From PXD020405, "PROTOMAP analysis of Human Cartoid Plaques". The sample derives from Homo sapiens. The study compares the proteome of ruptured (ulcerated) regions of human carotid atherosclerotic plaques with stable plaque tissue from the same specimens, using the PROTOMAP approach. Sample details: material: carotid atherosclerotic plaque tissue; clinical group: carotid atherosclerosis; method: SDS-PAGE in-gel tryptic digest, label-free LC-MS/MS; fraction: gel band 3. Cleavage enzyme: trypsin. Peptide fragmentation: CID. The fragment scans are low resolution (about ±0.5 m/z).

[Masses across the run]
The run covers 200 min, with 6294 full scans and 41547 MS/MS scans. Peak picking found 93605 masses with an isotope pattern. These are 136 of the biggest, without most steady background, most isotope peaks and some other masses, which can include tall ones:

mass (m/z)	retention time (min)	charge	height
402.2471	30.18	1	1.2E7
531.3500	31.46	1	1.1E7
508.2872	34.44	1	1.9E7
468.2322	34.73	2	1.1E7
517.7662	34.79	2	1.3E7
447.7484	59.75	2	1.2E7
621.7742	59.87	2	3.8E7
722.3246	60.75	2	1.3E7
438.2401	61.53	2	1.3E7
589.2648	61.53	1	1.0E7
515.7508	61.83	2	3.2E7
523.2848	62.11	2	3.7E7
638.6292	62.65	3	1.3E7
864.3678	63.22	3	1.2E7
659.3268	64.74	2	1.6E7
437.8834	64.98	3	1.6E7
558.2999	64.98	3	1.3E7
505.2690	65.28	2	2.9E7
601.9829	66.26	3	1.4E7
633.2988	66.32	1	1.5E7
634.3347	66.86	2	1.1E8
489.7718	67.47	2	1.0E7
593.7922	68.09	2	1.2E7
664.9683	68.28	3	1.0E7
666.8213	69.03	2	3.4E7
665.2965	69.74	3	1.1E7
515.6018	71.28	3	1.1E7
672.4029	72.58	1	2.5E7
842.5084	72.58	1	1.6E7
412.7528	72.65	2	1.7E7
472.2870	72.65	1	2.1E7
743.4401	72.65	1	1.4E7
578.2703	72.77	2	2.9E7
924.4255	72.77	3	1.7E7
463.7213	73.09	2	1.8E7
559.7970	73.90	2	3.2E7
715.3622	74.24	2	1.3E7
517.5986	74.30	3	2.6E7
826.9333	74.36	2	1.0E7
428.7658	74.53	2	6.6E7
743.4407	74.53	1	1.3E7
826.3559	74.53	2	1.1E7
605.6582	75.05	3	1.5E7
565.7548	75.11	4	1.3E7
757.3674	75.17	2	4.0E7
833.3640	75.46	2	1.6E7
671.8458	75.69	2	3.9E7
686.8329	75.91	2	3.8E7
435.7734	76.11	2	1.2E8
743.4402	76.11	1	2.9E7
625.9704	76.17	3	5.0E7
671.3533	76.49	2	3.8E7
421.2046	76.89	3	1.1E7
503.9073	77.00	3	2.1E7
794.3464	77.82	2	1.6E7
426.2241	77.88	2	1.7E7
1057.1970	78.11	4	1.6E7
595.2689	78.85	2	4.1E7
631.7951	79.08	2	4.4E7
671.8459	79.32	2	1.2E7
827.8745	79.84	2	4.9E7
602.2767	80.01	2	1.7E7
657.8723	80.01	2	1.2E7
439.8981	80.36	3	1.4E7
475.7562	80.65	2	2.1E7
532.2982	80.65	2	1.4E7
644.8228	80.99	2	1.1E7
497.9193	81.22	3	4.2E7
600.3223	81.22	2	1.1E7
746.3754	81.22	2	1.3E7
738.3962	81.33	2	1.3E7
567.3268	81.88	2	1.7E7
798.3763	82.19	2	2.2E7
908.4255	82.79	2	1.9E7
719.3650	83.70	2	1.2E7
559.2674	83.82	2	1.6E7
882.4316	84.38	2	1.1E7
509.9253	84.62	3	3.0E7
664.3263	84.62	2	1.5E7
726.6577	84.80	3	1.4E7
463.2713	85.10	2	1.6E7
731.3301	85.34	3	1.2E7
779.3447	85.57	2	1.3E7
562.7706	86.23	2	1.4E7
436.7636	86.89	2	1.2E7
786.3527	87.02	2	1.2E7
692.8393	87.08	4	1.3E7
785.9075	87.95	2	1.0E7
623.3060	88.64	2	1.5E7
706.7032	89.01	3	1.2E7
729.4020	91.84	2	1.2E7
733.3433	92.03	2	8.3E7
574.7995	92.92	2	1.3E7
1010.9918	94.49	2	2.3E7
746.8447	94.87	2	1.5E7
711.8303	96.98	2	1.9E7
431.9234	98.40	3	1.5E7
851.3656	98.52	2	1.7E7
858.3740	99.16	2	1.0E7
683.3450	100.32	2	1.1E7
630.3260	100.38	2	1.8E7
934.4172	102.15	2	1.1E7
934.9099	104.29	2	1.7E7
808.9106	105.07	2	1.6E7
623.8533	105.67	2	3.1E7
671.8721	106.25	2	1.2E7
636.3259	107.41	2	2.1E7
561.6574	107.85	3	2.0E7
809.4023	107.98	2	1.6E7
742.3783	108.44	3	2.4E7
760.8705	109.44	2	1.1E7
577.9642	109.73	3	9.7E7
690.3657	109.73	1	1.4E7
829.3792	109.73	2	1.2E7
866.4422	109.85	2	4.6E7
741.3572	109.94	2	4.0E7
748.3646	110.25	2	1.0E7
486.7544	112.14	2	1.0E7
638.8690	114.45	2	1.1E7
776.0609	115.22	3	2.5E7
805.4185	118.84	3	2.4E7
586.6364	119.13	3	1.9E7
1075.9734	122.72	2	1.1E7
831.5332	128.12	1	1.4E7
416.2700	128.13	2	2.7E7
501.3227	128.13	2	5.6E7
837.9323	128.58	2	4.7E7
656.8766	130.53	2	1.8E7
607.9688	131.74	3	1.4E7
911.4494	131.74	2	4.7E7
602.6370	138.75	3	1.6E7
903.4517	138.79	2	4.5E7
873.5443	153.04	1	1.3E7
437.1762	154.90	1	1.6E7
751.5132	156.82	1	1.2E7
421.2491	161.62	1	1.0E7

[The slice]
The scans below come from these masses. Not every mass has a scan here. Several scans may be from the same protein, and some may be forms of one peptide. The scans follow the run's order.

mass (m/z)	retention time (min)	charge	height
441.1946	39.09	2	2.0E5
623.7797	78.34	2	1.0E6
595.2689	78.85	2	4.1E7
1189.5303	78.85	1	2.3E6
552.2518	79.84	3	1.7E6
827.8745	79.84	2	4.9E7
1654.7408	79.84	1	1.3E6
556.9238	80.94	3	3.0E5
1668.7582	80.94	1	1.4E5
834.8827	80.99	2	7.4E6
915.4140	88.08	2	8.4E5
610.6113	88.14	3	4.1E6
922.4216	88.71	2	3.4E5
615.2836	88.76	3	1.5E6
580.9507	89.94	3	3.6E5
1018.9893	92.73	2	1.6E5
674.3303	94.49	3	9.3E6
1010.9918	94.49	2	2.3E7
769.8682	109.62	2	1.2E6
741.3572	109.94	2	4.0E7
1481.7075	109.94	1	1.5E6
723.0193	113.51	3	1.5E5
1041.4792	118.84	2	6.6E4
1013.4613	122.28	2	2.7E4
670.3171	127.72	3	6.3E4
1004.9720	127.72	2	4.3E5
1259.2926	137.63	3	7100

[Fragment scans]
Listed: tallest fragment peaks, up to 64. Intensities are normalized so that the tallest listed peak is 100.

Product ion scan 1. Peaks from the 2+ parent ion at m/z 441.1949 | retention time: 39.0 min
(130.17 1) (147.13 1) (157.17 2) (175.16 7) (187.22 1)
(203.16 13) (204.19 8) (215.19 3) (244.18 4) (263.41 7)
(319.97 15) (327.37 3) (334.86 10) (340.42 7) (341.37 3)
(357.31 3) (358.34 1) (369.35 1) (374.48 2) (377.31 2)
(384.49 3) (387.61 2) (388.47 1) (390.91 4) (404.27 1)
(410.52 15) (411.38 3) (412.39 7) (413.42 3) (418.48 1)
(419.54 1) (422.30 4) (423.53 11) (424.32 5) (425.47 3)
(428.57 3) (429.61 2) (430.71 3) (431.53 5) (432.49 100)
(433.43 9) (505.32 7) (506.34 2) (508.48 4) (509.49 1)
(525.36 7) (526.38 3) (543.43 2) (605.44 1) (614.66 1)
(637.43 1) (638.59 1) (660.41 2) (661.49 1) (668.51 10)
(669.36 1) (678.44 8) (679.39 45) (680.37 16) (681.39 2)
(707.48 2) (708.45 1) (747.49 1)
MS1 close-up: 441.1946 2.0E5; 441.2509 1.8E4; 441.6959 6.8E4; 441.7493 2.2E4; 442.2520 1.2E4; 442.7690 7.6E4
Assigned peaks: {"204.19": "y2 +GK", "505.32": "y4 +WD", "679.39": "y5 +C[Propionamide]", "203.16": "b2 +TT", "678.44": "b5 +C[Propionamide]WD", "660.41": "b5-H2O", "175.16": "a2", "432.49": "p-H2O++", "506.34": "y4 isotope", "680.37": "y5 isotope"}
Rank 1: TTC[Propionamide]WDGK [0.90]

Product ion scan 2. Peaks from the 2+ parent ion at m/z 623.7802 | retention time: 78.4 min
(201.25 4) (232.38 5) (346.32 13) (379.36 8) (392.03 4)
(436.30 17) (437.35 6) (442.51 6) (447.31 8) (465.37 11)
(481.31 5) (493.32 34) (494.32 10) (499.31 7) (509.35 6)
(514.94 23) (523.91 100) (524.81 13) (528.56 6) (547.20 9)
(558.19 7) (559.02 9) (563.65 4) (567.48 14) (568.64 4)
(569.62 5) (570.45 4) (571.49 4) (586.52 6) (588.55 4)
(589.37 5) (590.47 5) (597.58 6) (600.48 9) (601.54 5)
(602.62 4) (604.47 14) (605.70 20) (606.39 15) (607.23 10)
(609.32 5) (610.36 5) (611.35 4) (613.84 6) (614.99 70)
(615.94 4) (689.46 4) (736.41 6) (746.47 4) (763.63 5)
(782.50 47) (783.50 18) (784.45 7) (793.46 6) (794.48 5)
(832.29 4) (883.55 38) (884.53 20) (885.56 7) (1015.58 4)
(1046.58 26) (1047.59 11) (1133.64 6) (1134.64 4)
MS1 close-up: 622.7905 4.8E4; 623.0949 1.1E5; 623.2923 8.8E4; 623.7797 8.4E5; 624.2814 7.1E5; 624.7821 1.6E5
Assigned peaks: none
Rank 1: unknown

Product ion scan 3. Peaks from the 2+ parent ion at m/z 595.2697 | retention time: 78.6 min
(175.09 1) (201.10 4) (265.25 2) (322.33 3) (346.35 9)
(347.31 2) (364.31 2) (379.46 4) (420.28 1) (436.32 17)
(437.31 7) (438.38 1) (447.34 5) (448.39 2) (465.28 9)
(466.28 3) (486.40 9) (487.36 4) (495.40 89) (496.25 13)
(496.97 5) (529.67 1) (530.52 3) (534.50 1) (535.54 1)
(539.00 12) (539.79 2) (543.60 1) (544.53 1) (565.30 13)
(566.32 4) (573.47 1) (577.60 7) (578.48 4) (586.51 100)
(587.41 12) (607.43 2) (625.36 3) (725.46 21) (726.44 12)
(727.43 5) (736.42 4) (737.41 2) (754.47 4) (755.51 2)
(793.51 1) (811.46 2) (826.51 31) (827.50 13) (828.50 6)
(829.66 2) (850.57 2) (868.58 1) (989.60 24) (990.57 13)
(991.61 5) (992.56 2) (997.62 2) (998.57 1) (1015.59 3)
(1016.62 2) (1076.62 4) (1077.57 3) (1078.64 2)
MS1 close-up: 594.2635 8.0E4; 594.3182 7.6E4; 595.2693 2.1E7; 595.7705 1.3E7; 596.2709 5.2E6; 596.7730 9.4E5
Assigned peaks: {"322.33": "y2 +FR", "379.46": "y3 +G", "436.32": "y4 +G", "565.30": "y5 +E", "725.46": "y6 +C[Carbamidomethyl]", "826.51": "y7 +T", "989.60": "y8 +Y", "495.40": "y8++", "1076.62": "y9 +S", "539.00": "y9++", "465.28": "b4", "625.36": "b5 +C[Carbamidomethyl]", "754.47": "b6 +E", "811.46": "b7 +G", "1015.59": "b9 +GF", "486.40": "y8-H2O++", "346.35": "b3-H2O", "447.34": "b4-H2O", "607.43": "b5-H2O", "736.42": "b6-H2O", "586.51": "p-H2O++", "448.39": "b4-H2O isotope", "466.28": "b4 isotope", "566.32": "y5 isotope", "726.44": "y6 isotope", "737.41": "b6-H2O isotope", "755.51": "b6 isotope", "827.50": "y7 isotope", "990.57": "y8 isotope", "1016.62": "b9 isotope", "1077.57": "y9 isotope"}
Rank 1: LSYTC[Carbamidomethyl]EGGFR [0.99]

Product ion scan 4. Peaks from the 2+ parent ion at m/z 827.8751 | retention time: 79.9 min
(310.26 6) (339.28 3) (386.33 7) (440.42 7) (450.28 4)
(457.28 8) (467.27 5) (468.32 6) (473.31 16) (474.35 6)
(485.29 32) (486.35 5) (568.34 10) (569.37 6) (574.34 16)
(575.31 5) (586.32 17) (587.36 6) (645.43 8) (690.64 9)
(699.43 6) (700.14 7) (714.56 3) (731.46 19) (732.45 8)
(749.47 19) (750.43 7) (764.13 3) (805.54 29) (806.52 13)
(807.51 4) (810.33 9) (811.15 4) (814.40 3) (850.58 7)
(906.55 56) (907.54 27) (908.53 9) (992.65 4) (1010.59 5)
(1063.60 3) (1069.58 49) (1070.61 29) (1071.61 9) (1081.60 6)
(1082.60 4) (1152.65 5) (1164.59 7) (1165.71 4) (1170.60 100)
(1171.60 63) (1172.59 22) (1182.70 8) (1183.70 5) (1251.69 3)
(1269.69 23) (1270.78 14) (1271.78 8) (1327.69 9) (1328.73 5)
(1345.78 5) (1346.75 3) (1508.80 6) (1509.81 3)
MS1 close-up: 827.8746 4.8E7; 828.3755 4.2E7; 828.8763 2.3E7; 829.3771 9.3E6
Assigned peaks: {"310.26": "y2 +YK", "473.31": "y3 +Y", "574.34": "y4 +T", "645.43": "y5 +A", "805.54": "y6 +C[Carbamidomethyl]", "906.55": "y7 +T", "1069.58": "y8 +Y", "1170.60": "y9 +T", "1269.69": "y10 +V", "699.43": "y11++ +Q", "764.13": "y12++ +E", "386.33": "b4", "485.29": "b5 +V", "586.32": "b6 +T", "749.47": "b7 +Y", "850.58": "b8 +T", "1010.59": "b9 +C[Carbamidomethyl]", "1081.60": "b10 +A", "1182.70": "b11 +T", "1345.78": "b12 +Y", "1152.65": "y9-H2O", "1251.69": "y10-H2O", "690.64": "y11-H2O++", "467.27": "b5-H2O", "468.32": "b5-NH3", "568.34": "b6-H2O", "731.46": "b7-H2O", "992.65": "b9-H2O", "1063.60": "b10-H2O", "1164.59": "b11-H2O", "1327.69": "b12-H2O", "457.28": "a5", "474.35": "y3 isotope", "486.35": "b5 isotope", "575.31": "y4 isotope", "587.36": "b6 isotope", "750.43": "b7 isotope", "806.52": "y6 isotope", "907.54": "y7 isotope", "1070.61": "y8 isotope", "1082.60": "b10 isotope", "1171.60": "y9 isotope", "1183.70": "b11 isotope", "1270.78": "y10 isotope", "1346.75": "b12 isotope"}
Rank 1: AGEQVTYTC[Carbamidomethyl]ATYYK [0.99]

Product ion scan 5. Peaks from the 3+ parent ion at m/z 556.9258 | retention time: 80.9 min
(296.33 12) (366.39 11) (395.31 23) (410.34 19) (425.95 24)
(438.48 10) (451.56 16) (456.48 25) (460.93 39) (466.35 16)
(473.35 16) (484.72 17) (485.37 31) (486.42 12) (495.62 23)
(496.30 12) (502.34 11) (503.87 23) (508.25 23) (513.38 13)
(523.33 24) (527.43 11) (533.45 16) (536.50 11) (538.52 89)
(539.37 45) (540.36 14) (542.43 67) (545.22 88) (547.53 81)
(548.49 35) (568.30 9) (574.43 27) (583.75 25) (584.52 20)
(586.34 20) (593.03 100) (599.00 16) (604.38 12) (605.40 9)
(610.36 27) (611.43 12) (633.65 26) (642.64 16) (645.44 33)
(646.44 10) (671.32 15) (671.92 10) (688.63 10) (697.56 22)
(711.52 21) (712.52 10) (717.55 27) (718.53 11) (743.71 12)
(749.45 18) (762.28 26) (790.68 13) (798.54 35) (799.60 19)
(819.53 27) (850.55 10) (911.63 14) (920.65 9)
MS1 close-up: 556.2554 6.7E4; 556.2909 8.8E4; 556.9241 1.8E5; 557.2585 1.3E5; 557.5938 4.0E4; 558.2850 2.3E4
Against scan 4, the neutral mass is about 14.02 Da heavier. The peaks in common include scan 4's b5, b6, b7, b8, y3, y4 and y5. Moved by the same mass: scan 4's y6 to 819.53, y7 to 920.65.
Assigned peaks: {"473.35": "y3 +YYK", "574.43": "y4 +T", "645.44": "y5 +A", "819.53": "y6 +C[Propionamide]", "920.65": "y7 +T", "460.93": "y7++", "542.43": "y8++ +Y", "593.03": "y9++ +T", "642.64": "y10++ +V", "485.37": "b5", "586.34": "b6 +T", "749.45": "b7 +Y", "850.55": "b8 +T", "425.95": "b8++", "599.00": "b11++ +C[Propionamide]AT", "486.42": "b5 isotope", "646.44": "y5 isotope"}
Rank 1: AGEQVTYTC[Propionamide]ATYYK [0.90]

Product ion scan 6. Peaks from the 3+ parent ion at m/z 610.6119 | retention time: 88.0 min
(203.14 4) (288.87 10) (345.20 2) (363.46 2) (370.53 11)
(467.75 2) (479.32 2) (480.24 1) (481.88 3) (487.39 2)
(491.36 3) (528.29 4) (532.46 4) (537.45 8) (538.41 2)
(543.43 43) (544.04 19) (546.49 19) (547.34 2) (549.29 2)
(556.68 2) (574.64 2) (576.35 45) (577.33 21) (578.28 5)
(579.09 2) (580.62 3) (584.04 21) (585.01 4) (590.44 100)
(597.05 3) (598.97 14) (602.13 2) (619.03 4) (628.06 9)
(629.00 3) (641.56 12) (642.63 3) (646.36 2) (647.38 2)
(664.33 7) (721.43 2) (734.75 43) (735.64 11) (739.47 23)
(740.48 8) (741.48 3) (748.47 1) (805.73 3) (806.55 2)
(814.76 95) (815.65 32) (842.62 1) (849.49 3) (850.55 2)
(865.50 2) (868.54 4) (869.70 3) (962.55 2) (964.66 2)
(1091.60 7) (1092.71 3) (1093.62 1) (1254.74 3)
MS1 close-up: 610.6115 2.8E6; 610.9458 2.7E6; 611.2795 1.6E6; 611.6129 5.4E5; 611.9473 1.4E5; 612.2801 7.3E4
Assigned peaks: {"479.32": "y4", "576.35": "y5 +P", "288.87": "y5++", "739.47": "y6 +Y", "868.54": "y7 +E", "491.36": "y8++ +L", "584.04": "y10++ +GK", "641.56": "y11++ +D", "734.75": "y12++ +W", "814.76": "y13++ +C[Carbamidomethyl]", "543.43": "y13+++", "203.14": "b2 +TT", "549.29": "b4 +C[Carbamidomethyl]W", "664.33": "b5 +D", "849.49": "b7 +GK", "962.55": "b8 +L", "481.88": "b8++", "1091.60": "b9 +E", "1254.74": "b10 +Y", "628.06": "b10++", "619.03": "b10-H2O++", "370.53": "y6++ or y9+++", "537.45": "b9-H2O++ or y13-H2O+++", "546.49": "b9++ or y9-H2O++", "577.33": "y5 isotope", "740.48": "y6 isotope", "850.55": "b7 isotope", "869.70": "y7 isotope", "1092.71": "b9 isotope"}
Rank 1: TTC[Carbamidomethyl]WDGKLEYPTC[Carbamidomethyl]AK [0.99]

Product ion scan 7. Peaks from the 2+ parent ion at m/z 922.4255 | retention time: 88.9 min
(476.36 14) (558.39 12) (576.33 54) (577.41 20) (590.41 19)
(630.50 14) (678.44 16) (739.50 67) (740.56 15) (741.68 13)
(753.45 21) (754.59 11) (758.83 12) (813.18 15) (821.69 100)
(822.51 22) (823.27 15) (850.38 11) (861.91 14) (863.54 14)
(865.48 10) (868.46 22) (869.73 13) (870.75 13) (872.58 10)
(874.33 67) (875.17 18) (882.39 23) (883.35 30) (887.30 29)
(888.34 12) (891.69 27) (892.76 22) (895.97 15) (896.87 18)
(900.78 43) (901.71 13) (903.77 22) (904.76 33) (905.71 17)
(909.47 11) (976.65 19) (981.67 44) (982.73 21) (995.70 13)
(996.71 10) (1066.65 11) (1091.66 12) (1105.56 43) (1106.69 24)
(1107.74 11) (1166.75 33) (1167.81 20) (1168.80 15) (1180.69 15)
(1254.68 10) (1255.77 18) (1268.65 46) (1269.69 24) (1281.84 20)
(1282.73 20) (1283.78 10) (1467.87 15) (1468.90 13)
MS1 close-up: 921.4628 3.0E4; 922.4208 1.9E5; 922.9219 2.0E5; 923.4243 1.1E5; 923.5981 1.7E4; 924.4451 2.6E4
Compared with scan 6, this peptide measures about 14.02 Da heavier. The peaks in common include that scan's y5, y6 and y7. Moved by the same mass: that scan's b5 to 678.44, b7 to 863.54, b8 to 976.65, b9 to 1105.56, b10 to 1268.65.
Assigned peaks: {"576.33": "y5", "739.50": "y6 +Y", "868.46": "y7 +E", "981.67": "y8 +L", "1166.75": "y10 +GK", "1281.84": "y11 +D", "1467.87": "y12 +W", "821.69": "y13++ +C[Propionamide]", "678.44": "b5", "863.54": "b7 +GK", "976.65": "b8 +L", "1105.56": "b9 +E", "1268.65": "b10 +Y", "558.39": "y5-H2O", "1091.66": "y9-H2O", "577.41": "y5 isotope", "740.56": "y6 isotope", "982.73": "y8 isotope", "1106.69": "b9 isotope", "1167.81": "y10 isotope", "1269.69": "b10 isotope", "1282.73": "y11 isotope", "1468.90": "y12 isotope"}
Rank 1: TTC[Propionamide]WDGKLEYPTC[Carbamidomethyl]AK [0.90]

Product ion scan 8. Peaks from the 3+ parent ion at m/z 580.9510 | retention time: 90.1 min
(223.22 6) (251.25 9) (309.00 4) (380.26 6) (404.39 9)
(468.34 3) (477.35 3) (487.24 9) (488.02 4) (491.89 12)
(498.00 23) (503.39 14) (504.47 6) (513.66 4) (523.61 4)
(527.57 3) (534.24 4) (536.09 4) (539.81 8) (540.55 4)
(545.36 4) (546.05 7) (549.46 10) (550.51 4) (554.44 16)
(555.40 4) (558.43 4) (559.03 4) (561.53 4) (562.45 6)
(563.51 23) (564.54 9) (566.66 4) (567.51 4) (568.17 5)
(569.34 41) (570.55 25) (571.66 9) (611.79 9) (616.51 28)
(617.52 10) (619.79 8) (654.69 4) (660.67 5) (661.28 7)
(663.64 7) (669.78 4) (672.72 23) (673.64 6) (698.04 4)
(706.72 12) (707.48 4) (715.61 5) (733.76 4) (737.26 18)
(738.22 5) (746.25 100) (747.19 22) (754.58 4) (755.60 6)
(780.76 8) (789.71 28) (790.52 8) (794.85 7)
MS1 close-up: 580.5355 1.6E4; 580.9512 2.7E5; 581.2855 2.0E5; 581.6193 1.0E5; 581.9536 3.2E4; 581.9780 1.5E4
Assigned peaks: none
Rank 1: unknown

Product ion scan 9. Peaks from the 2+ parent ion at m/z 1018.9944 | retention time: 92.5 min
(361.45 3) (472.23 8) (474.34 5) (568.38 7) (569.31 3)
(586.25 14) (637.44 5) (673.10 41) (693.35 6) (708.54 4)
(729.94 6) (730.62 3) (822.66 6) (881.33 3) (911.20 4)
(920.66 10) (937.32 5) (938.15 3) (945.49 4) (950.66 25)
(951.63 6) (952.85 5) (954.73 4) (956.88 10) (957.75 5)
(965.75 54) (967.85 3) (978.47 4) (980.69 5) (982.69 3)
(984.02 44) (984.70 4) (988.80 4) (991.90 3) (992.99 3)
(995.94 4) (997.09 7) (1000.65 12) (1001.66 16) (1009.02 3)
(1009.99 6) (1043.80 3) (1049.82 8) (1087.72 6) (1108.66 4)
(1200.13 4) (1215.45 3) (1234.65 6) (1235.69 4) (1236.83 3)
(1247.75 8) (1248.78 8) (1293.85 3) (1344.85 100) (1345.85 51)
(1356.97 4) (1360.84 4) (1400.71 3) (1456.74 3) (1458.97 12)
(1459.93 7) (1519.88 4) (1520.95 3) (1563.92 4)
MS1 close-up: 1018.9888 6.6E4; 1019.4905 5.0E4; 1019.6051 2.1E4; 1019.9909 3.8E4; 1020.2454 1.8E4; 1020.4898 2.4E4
Assigned peaks: none
Rank 1: none found

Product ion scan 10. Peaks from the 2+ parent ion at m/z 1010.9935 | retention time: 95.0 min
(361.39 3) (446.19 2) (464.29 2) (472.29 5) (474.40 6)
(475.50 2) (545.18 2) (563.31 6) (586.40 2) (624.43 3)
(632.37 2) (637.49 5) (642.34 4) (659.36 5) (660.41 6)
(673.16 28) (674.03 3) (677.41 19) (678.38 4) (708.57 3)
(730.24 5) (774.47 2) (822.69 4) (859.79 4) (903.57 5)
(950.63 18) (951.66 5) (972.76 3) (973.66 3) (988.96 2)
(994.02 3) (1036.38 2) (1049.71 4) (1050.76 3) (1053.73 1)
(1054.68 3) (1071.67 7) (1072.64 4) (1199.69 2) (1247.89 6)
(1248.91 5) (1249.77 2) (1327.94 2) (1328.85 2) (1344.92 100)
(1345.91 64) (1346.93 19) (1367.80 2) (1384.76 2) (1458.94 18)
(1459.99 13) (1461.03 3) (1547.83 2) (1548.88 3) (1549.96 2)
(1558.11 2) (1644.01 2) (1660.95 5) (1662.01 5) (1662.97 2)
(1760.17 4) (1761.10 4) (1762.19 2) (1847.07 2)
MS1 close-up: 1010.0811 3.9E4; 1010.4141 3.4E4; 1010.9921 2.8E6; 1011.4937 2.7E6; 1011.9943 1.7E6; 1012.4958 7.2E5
Assigned peaks: {"361.39": "y3 +VSR", "474.40": "y4 +I", "637.49": "y5 +Y", "708.57": "y6 +A", "822.69": "y7 +N", "950.63": "y8 +Q", "1049.71": "y9 +V", "1247.89": "y11 +PT", "624.43": "y11++", "1344.92": "y12 +P", "673.16": "y12++", "1458.94": "y13 +N", "730.24": "y13++", "1558.11": "y14 +V", "859.79": "y15++ +C[Carbamidomethyl]", "464.29": "b4", "563.31": "b5 +V", "677.41": "b6 +N", "774.47": "b7 +P", "1071.67": "b10 +PTV", "1199.69": "b11 +Q", "1384.76": "b13 +NA", "1547.83": "b14 +Y", "1660.95": "b15 +I", "1847.07": "b17 +VS", "659.36": "b6-H2O", "660.41": "b6-NH3", "1054.68": "b10-NH3", "475.50": "y4 isotope", "678.38": "b6 isotope", "951.66": "y8 isotope", "1050.76": "y9 isotope", "1072.64": "b10 isotope", "1248.91": "y11 isotope", "1345.91": "y12 isotope", "1459.99": "y13 isotope", "1662.01": "b15 isotope"}
Rank 1: DTSC[Carbamidomethyl]VNPPTVQNAYIVSR [0.99]

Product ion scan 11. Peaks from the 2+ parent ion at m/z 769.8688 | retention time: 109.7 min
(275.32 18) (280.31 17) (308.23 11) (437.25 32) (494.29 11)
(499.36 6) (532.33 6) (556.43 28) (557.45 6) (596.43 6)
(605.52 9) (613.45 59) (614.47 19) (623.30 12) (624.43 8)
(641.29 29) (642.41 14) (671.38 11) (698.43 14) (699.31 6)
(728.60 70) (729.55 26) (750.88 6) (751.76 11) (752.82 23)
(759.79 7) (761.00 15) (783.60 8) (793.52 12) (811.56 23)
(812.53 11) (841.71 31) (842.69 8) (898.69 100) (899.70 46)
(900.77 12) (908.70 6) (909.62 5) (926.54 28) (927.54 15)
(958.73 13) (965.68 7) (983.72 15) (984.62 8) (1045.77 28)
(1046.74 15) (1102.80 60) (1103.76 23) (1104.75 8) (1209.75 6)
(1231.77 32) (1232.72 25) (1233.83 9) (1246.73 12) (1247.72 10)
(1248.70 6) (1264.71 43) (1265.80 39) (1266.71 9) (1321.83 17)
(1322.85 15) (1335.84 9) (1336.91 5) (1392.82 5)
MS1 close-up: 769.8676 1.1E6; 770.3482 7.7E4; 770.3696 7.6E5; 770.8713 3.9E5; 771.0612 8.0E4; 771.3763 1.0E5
Assigned peaks: none
Rank 1: unassigned

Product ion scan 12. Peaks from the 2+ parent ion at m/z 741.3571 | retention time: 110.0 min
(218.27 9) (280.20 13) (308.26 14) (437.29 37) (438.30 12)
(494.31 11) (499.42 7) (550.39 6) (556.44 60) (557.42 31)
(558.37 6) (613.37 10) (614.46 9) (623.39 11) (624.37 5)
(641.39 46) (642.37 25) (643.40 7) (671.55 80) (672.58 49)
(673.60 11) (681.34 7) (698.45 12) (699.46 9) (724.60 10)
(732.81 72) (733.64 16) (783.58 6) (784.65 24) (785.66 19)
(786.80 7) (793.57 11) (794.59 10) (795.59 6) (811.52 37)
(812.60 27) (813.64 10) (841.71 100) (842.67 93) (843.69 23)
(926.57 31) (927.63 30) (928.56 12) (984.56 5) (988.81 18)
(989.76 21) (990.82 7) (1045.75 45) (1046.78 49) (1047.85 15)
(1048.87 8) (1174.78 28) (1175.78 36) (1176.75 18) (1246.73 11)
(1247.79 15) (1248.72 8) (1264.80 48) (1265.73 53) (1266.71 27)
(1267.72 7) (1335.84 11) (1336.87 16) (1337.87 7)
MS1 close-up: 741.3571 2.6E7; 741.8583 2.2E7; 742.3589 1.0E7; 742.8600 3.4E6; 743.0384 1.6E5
Assigned peaks: {"218.27": "y2 +AK", "499.42": "y5 +PAI", "556.44": "y6 +G", "671.55": "y7 +D", "784.65": "y8 +I", "841.71": "y9 +G", "988.81": "y10 +F", "1045.75": "y11 +G", "1174.78": "y12 +E", "308.26": "b2 +C[Carbamidomethyl]F", "437.29": "b3 +E", "494.31": "b4 +G", "641.39": "b5 +F", "698.45": "b6 +G", "811.52": "b7 +I", "926.57": "b8 +D", "1264.80": "b12", "1335.84": "b13 +A", "623.39": "b5-H2O", "681.34": "b6-NH3", "793.57": "b7-H2O", "1246.73": "b12-H2O", "280.20": "a2", "613.37": "a5", "783.58": "a7", "732.81": "p-H2O++", "438.30": "b3 isotope", "642.37": "b5 isotope"}
Rank 1: C[Carbamidomethyl]FEGFGIDGPAIAK [0.99]

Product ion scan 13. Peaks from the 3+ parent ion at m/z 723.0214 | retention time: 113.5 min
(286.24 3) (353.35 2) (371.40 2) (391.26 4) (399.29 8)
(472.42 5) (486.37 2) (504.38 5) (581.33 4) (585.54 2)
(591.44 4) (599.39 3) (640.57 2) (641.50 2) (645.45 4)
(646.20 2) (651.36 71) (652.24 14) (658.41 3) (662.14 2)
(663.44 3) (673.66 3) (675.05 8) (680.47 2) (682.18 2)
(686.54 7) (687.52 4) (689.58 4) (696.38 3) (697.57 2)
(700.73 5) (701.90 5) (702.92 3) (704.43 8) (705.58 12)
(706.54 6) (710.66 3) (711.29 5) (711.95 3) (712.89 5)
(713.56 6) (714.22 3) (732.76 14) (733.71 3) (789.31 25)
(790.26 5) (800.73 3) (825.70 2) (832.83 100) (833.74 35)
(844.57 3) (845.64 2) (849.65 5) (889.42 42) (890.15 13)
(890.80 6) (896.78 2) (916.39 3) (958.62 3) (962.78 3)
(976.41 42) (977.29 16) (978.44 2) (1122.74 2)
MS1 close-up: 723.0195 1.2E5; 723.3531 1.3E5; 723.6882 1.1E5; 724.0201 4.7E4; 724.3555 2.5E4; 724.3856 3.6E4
Assigned peaks: {"705.58": "y6", "732.76": "y13++", "789.31": "y14++ +L", "832.83": "y15++ +S", "976.41": "y17++ +C[Propionamide]L", "651.36": "y17+++", "391.26": "b3 +TDC[Propionamide]", "504.38": "b4 +L", "704.43": "b6 +SL", "889.42": "y8 or y16++", "706.54": "y6 isotope"}
Rank 1: TDC[Propionamide]LSLPSFENAIPM[Oxidation]GEKK [0.25]; TDC[Propionamide]LSLPSFENAIP[Oxidation]MGEKK [0.10]
Localization is not certain.

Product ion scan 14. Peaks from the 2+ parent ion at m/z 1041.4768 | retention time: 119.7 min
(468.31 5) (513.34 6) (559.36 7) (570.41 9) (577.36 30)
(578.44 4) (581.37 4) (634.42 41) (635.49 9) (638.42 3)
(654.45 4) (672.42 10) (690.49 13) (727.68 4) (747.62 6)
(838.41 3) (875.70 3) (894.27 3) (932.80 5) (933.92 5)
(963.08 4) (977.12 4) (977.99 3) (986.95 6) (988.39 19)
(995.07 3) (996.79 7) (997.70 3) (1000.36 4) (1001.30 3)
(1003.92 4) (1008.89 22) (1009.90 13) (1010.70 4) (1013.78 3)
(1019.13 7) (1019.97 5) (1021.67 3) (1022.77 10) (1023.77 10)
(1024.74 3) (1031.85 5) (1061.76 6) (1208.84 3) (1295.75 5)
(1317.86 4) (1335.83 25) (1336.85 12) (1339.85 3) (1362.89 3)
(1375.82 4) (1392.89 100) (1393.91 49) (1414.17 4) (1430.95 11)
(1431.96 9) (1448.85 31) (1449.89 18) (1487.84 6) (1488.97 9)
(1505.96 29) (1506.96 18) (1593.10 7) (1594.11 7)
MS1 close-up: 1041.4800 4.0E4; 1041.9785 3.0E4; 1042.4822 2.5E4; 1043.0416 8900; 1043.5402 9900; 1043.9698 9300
Assigned peaks: none
Rank 1: no peptide assigned

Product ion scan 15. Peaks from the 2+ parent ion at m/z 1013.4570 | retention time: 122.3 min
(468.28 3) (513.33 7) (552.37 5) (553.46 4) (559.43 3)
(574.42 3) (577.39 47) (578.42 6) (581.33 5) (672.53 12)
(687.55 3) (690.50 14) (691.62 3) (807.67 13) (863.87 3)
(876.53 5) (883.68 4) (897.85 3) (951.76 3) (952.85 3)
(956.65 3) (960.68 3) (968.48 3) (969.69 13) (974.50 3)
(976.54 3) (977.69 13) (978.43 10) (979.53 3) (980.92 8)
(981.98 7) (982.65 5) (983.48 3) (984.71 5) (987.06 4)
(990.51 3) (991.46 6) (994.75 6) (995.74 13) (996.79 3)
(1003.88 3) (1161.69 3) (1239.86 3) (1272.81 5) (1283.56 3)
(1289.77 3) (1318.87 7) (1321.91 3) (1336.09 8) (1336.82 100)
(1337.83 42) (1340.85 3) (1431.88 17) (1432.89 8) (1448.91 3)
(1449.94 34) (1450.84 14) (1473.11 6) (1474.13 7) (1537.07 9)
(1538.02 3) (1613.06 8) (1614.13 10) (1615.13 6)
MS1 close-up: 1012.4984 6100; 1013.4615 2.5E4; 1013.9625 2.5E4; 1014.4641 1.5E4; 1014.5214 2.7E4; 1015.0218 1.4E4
Assigned peaks: none
Rank 1: none found

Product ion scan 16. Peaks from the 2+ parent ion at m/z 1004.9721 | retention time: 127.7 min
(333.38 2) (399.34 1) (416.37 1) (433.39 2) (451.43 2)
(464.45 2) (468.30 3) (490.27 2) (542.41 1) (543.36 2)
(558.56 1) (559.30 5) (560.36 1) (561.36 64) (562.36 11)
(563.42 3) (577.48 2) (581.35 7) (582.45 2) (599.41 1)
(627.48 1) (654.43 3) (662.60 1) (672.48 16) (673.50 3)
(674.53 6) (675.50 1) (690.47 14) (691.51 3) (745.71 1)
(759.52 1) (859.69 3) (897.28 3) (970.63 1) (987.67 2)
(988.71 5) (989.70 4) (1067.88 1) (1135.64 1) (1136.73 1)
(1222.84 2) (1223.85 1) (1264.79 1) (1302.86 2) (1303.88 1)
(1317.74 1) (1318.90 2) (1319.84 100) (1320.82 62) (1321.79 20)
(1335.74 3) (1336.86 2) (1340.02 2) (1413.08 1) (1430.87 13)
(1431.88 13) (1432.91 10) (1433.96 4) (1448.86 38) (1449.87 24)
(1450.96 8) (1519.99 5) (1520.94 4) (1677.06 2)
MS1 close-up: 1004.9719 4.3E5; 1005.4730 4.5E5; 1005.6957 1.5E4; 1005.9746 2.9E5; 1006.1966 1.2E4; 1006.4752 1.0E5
Assigned peaks: {"333.38": "y3 +GEK", "561.36": "y5 +PM", "674.53": "y6 +I", "859.69": "y8 +NA", "988.71": "y9 +E", "1222.84": "y11 +SF", "1319.84": "y12 +P", "1432.91": "y13 +L", "1519.99": "y14 +S", "897.28": "y16++ +C[Carbamidomethyl]L", "690.47": "b6", "1335.74": "b12", "1448.86": "b13 +I", "543.36": "y5-H2O", "559.30": "b5-H2O", "672.48": "b6-H2O", "1317.74": "b12-H2O", "1430.87": "b13-H2O", "560.36": "b5-H2O isotope", "562.36": "y5 isotope", "675.50": "y6 isotope", "691.51": "b6 isotope", "989.70": "y9 isotope", "1223.85": "y11 isotope", "1320.82": "y12 isotope", "1336.86": "b12 isotope", "1431.88": "b13-H2O isotope", "1433.96": "y13 isotope", "1449.87": "b13 isotope", "1520.94": "y14 isotope"}
Rank 1: TDC[Carbamidomethyl]LSLPSFENAIPMGEK [0.99]

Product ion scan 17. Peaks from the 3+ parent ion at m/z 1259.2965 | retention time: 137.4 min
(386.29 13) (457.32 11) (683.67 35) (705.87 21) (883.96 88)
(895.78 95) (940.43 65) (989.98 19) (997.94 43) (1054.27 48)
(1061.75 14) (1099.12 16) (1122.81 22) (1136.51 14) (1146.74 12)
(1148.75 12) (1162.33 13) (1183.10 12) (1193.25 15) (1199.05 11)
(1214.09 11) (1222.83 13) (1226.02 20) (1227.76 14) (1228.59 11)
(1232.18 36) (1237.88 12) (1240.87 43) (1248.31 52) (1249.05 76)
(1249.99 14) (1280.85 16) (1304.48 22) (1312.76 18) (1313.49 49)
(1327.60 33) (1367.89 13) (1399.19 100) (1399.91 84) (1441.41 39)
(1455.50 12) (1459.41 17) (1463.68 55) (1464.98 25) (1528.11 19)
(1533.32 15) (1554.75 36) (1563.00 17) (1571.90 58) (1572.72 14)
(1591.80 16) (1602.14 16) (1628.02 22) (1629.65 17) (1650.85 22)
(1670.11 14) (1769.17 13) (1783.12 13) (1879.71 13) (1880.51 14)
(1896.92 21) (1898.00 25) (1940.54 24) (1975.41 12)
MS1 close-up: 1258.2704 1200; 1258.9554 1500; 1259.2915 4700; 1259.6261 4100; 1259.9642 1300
Assigned peaks: {"457.32": "y4", "683.67": "y6 +LL", "895.78": "y8 +PD", "1222.83": "y11 +VN[Deamidated]I", "705.87": "y13++ +TS", "1670.11": "y16 +STA", "883.96": "y17++ +P", "940.43": "y18++ +L", "997.94": "y19++ +D", "1136.51": "y21++ +YL", "1249.05": "y23++ +PQ", "1313.49": "y24++ +E", "1399.19": "y26++ +GD", "1463.68": "y27++ +E", "1528.11": "y28++ +E", "1571.90": "y29++ +S", "1896.92": "b16", "1054.27": "b18++ +LP", "1327.60": "b24++", "1441.41": "b26++ +N[Deamidated]I", "1563.00": "y29-H2O++", "1879.71": "b16-NH3", "1880.51": "b16-NH3 isotope", "1898.00": "b16 isotope"}
Rank 1: VEYELSEEGDEPQYLDLPSTATSVN[Deamidated]IPDLLPGRK [0.60]

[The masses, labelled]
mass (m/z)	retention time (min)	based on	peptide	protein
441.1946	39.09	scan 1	TTC[Propionamide]WDGK	CFH (or a close relative)
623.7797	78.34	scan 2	unknown	-
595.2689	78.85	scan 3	LSYTC[Carbamidomethyl]EGGFR	CFH
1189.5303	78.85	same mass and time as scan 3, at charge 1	LSYTC[Carbamidomethyl]EGGFR	CFH
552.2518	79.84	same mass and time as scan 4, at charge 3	AGEQVTYTC[Carbamidomethyl]ATYYK	CFH
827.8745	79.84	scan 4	AGEQVTYTC[Carbamidomethyl]ATYYK	CFH
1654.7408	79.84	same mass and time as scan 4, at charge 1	AGEQVTYTC[Carbamidomethyl]ATYYK	CFH
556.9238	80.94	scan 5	AGEQVTYTC[Propionamide]ATYYK	CFH
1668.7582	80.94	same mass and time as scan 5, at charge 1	AGEQVTYTC[Propionamide]ATYYK	CFH
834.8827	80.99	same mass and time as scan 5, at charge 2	AGEQVTYTC[Propionamide]ATYYK	CFH
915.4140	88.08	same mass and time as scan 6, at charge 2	TTC[Carbamidomethyl]WDGKLEYPTC[Carbamidomethyl]AK	CFH (or a close relative)
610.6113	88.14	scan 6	TTC[Carbamidomethyl]WDGKLEYPTC[Carbamidomethyl]AK	CFH (or a close relative)
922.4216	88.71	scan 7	TTC[Propionamide]WDGKLEYPTC[Carbamidomethyl]AK	CFH (or a close relative)
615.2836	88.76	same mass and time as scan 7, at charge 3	TTC[Propionamide]WDGKLEYPTC[Carbamidomethyl]AK	CFH (or a close relative)
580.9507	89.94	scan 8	unknown	-
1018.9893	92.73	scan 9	unknown	-
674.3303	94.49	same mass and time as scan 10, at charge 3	DTSC[Carbamidomethyl]VNPPTVQNAYIVSR	CFH
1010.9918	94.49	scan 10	DTSC[Carbamidomethyl]VNPPTVQNAYIVSR	CFH
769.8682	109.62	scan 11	unknown	-
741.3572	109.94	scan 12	C[Carbamidomethyl]FEGFGIDGPAIAK	CFH
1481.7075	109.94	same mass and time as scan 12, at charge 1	C[Carbamidomethyl]FEGFGIDGPAIAK	CFH
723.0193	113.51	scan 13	TDC[Propionamide]LSLPSFENAIPM[Oxidation]GEKK (only a guess)	CFH, if the peptide is right
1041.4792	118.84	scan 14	unknown	-
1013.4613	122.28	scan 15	unknown	-
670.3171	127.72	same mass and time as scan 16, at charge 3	TDC[Carbamidomethyl]LSLPSFENAIPMGEK	CFH
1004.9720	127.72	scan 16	TDC[Carbamidomethyl]LSLPSFENAIPMGEK	CFH
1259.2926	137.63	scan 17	VEYELSEEGDEPQYLDLPSTATSVN[Deamidated]IPDLLPGRK (uncertain)	FN1, if the peptide is right

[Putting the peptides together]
- Scans 1, 3, 4, 5, 6, 7, 10, 12 and 16: 7 peptides of Complement factor H (CFH, P08603). These scans cover residues 897-906, 959-972, 987-1004, 1010-1023, 1045-1062 and 1216-1230 of its 1231 residues. 2 of the peptides could also come from a close relative. Scan 13 may belong here too.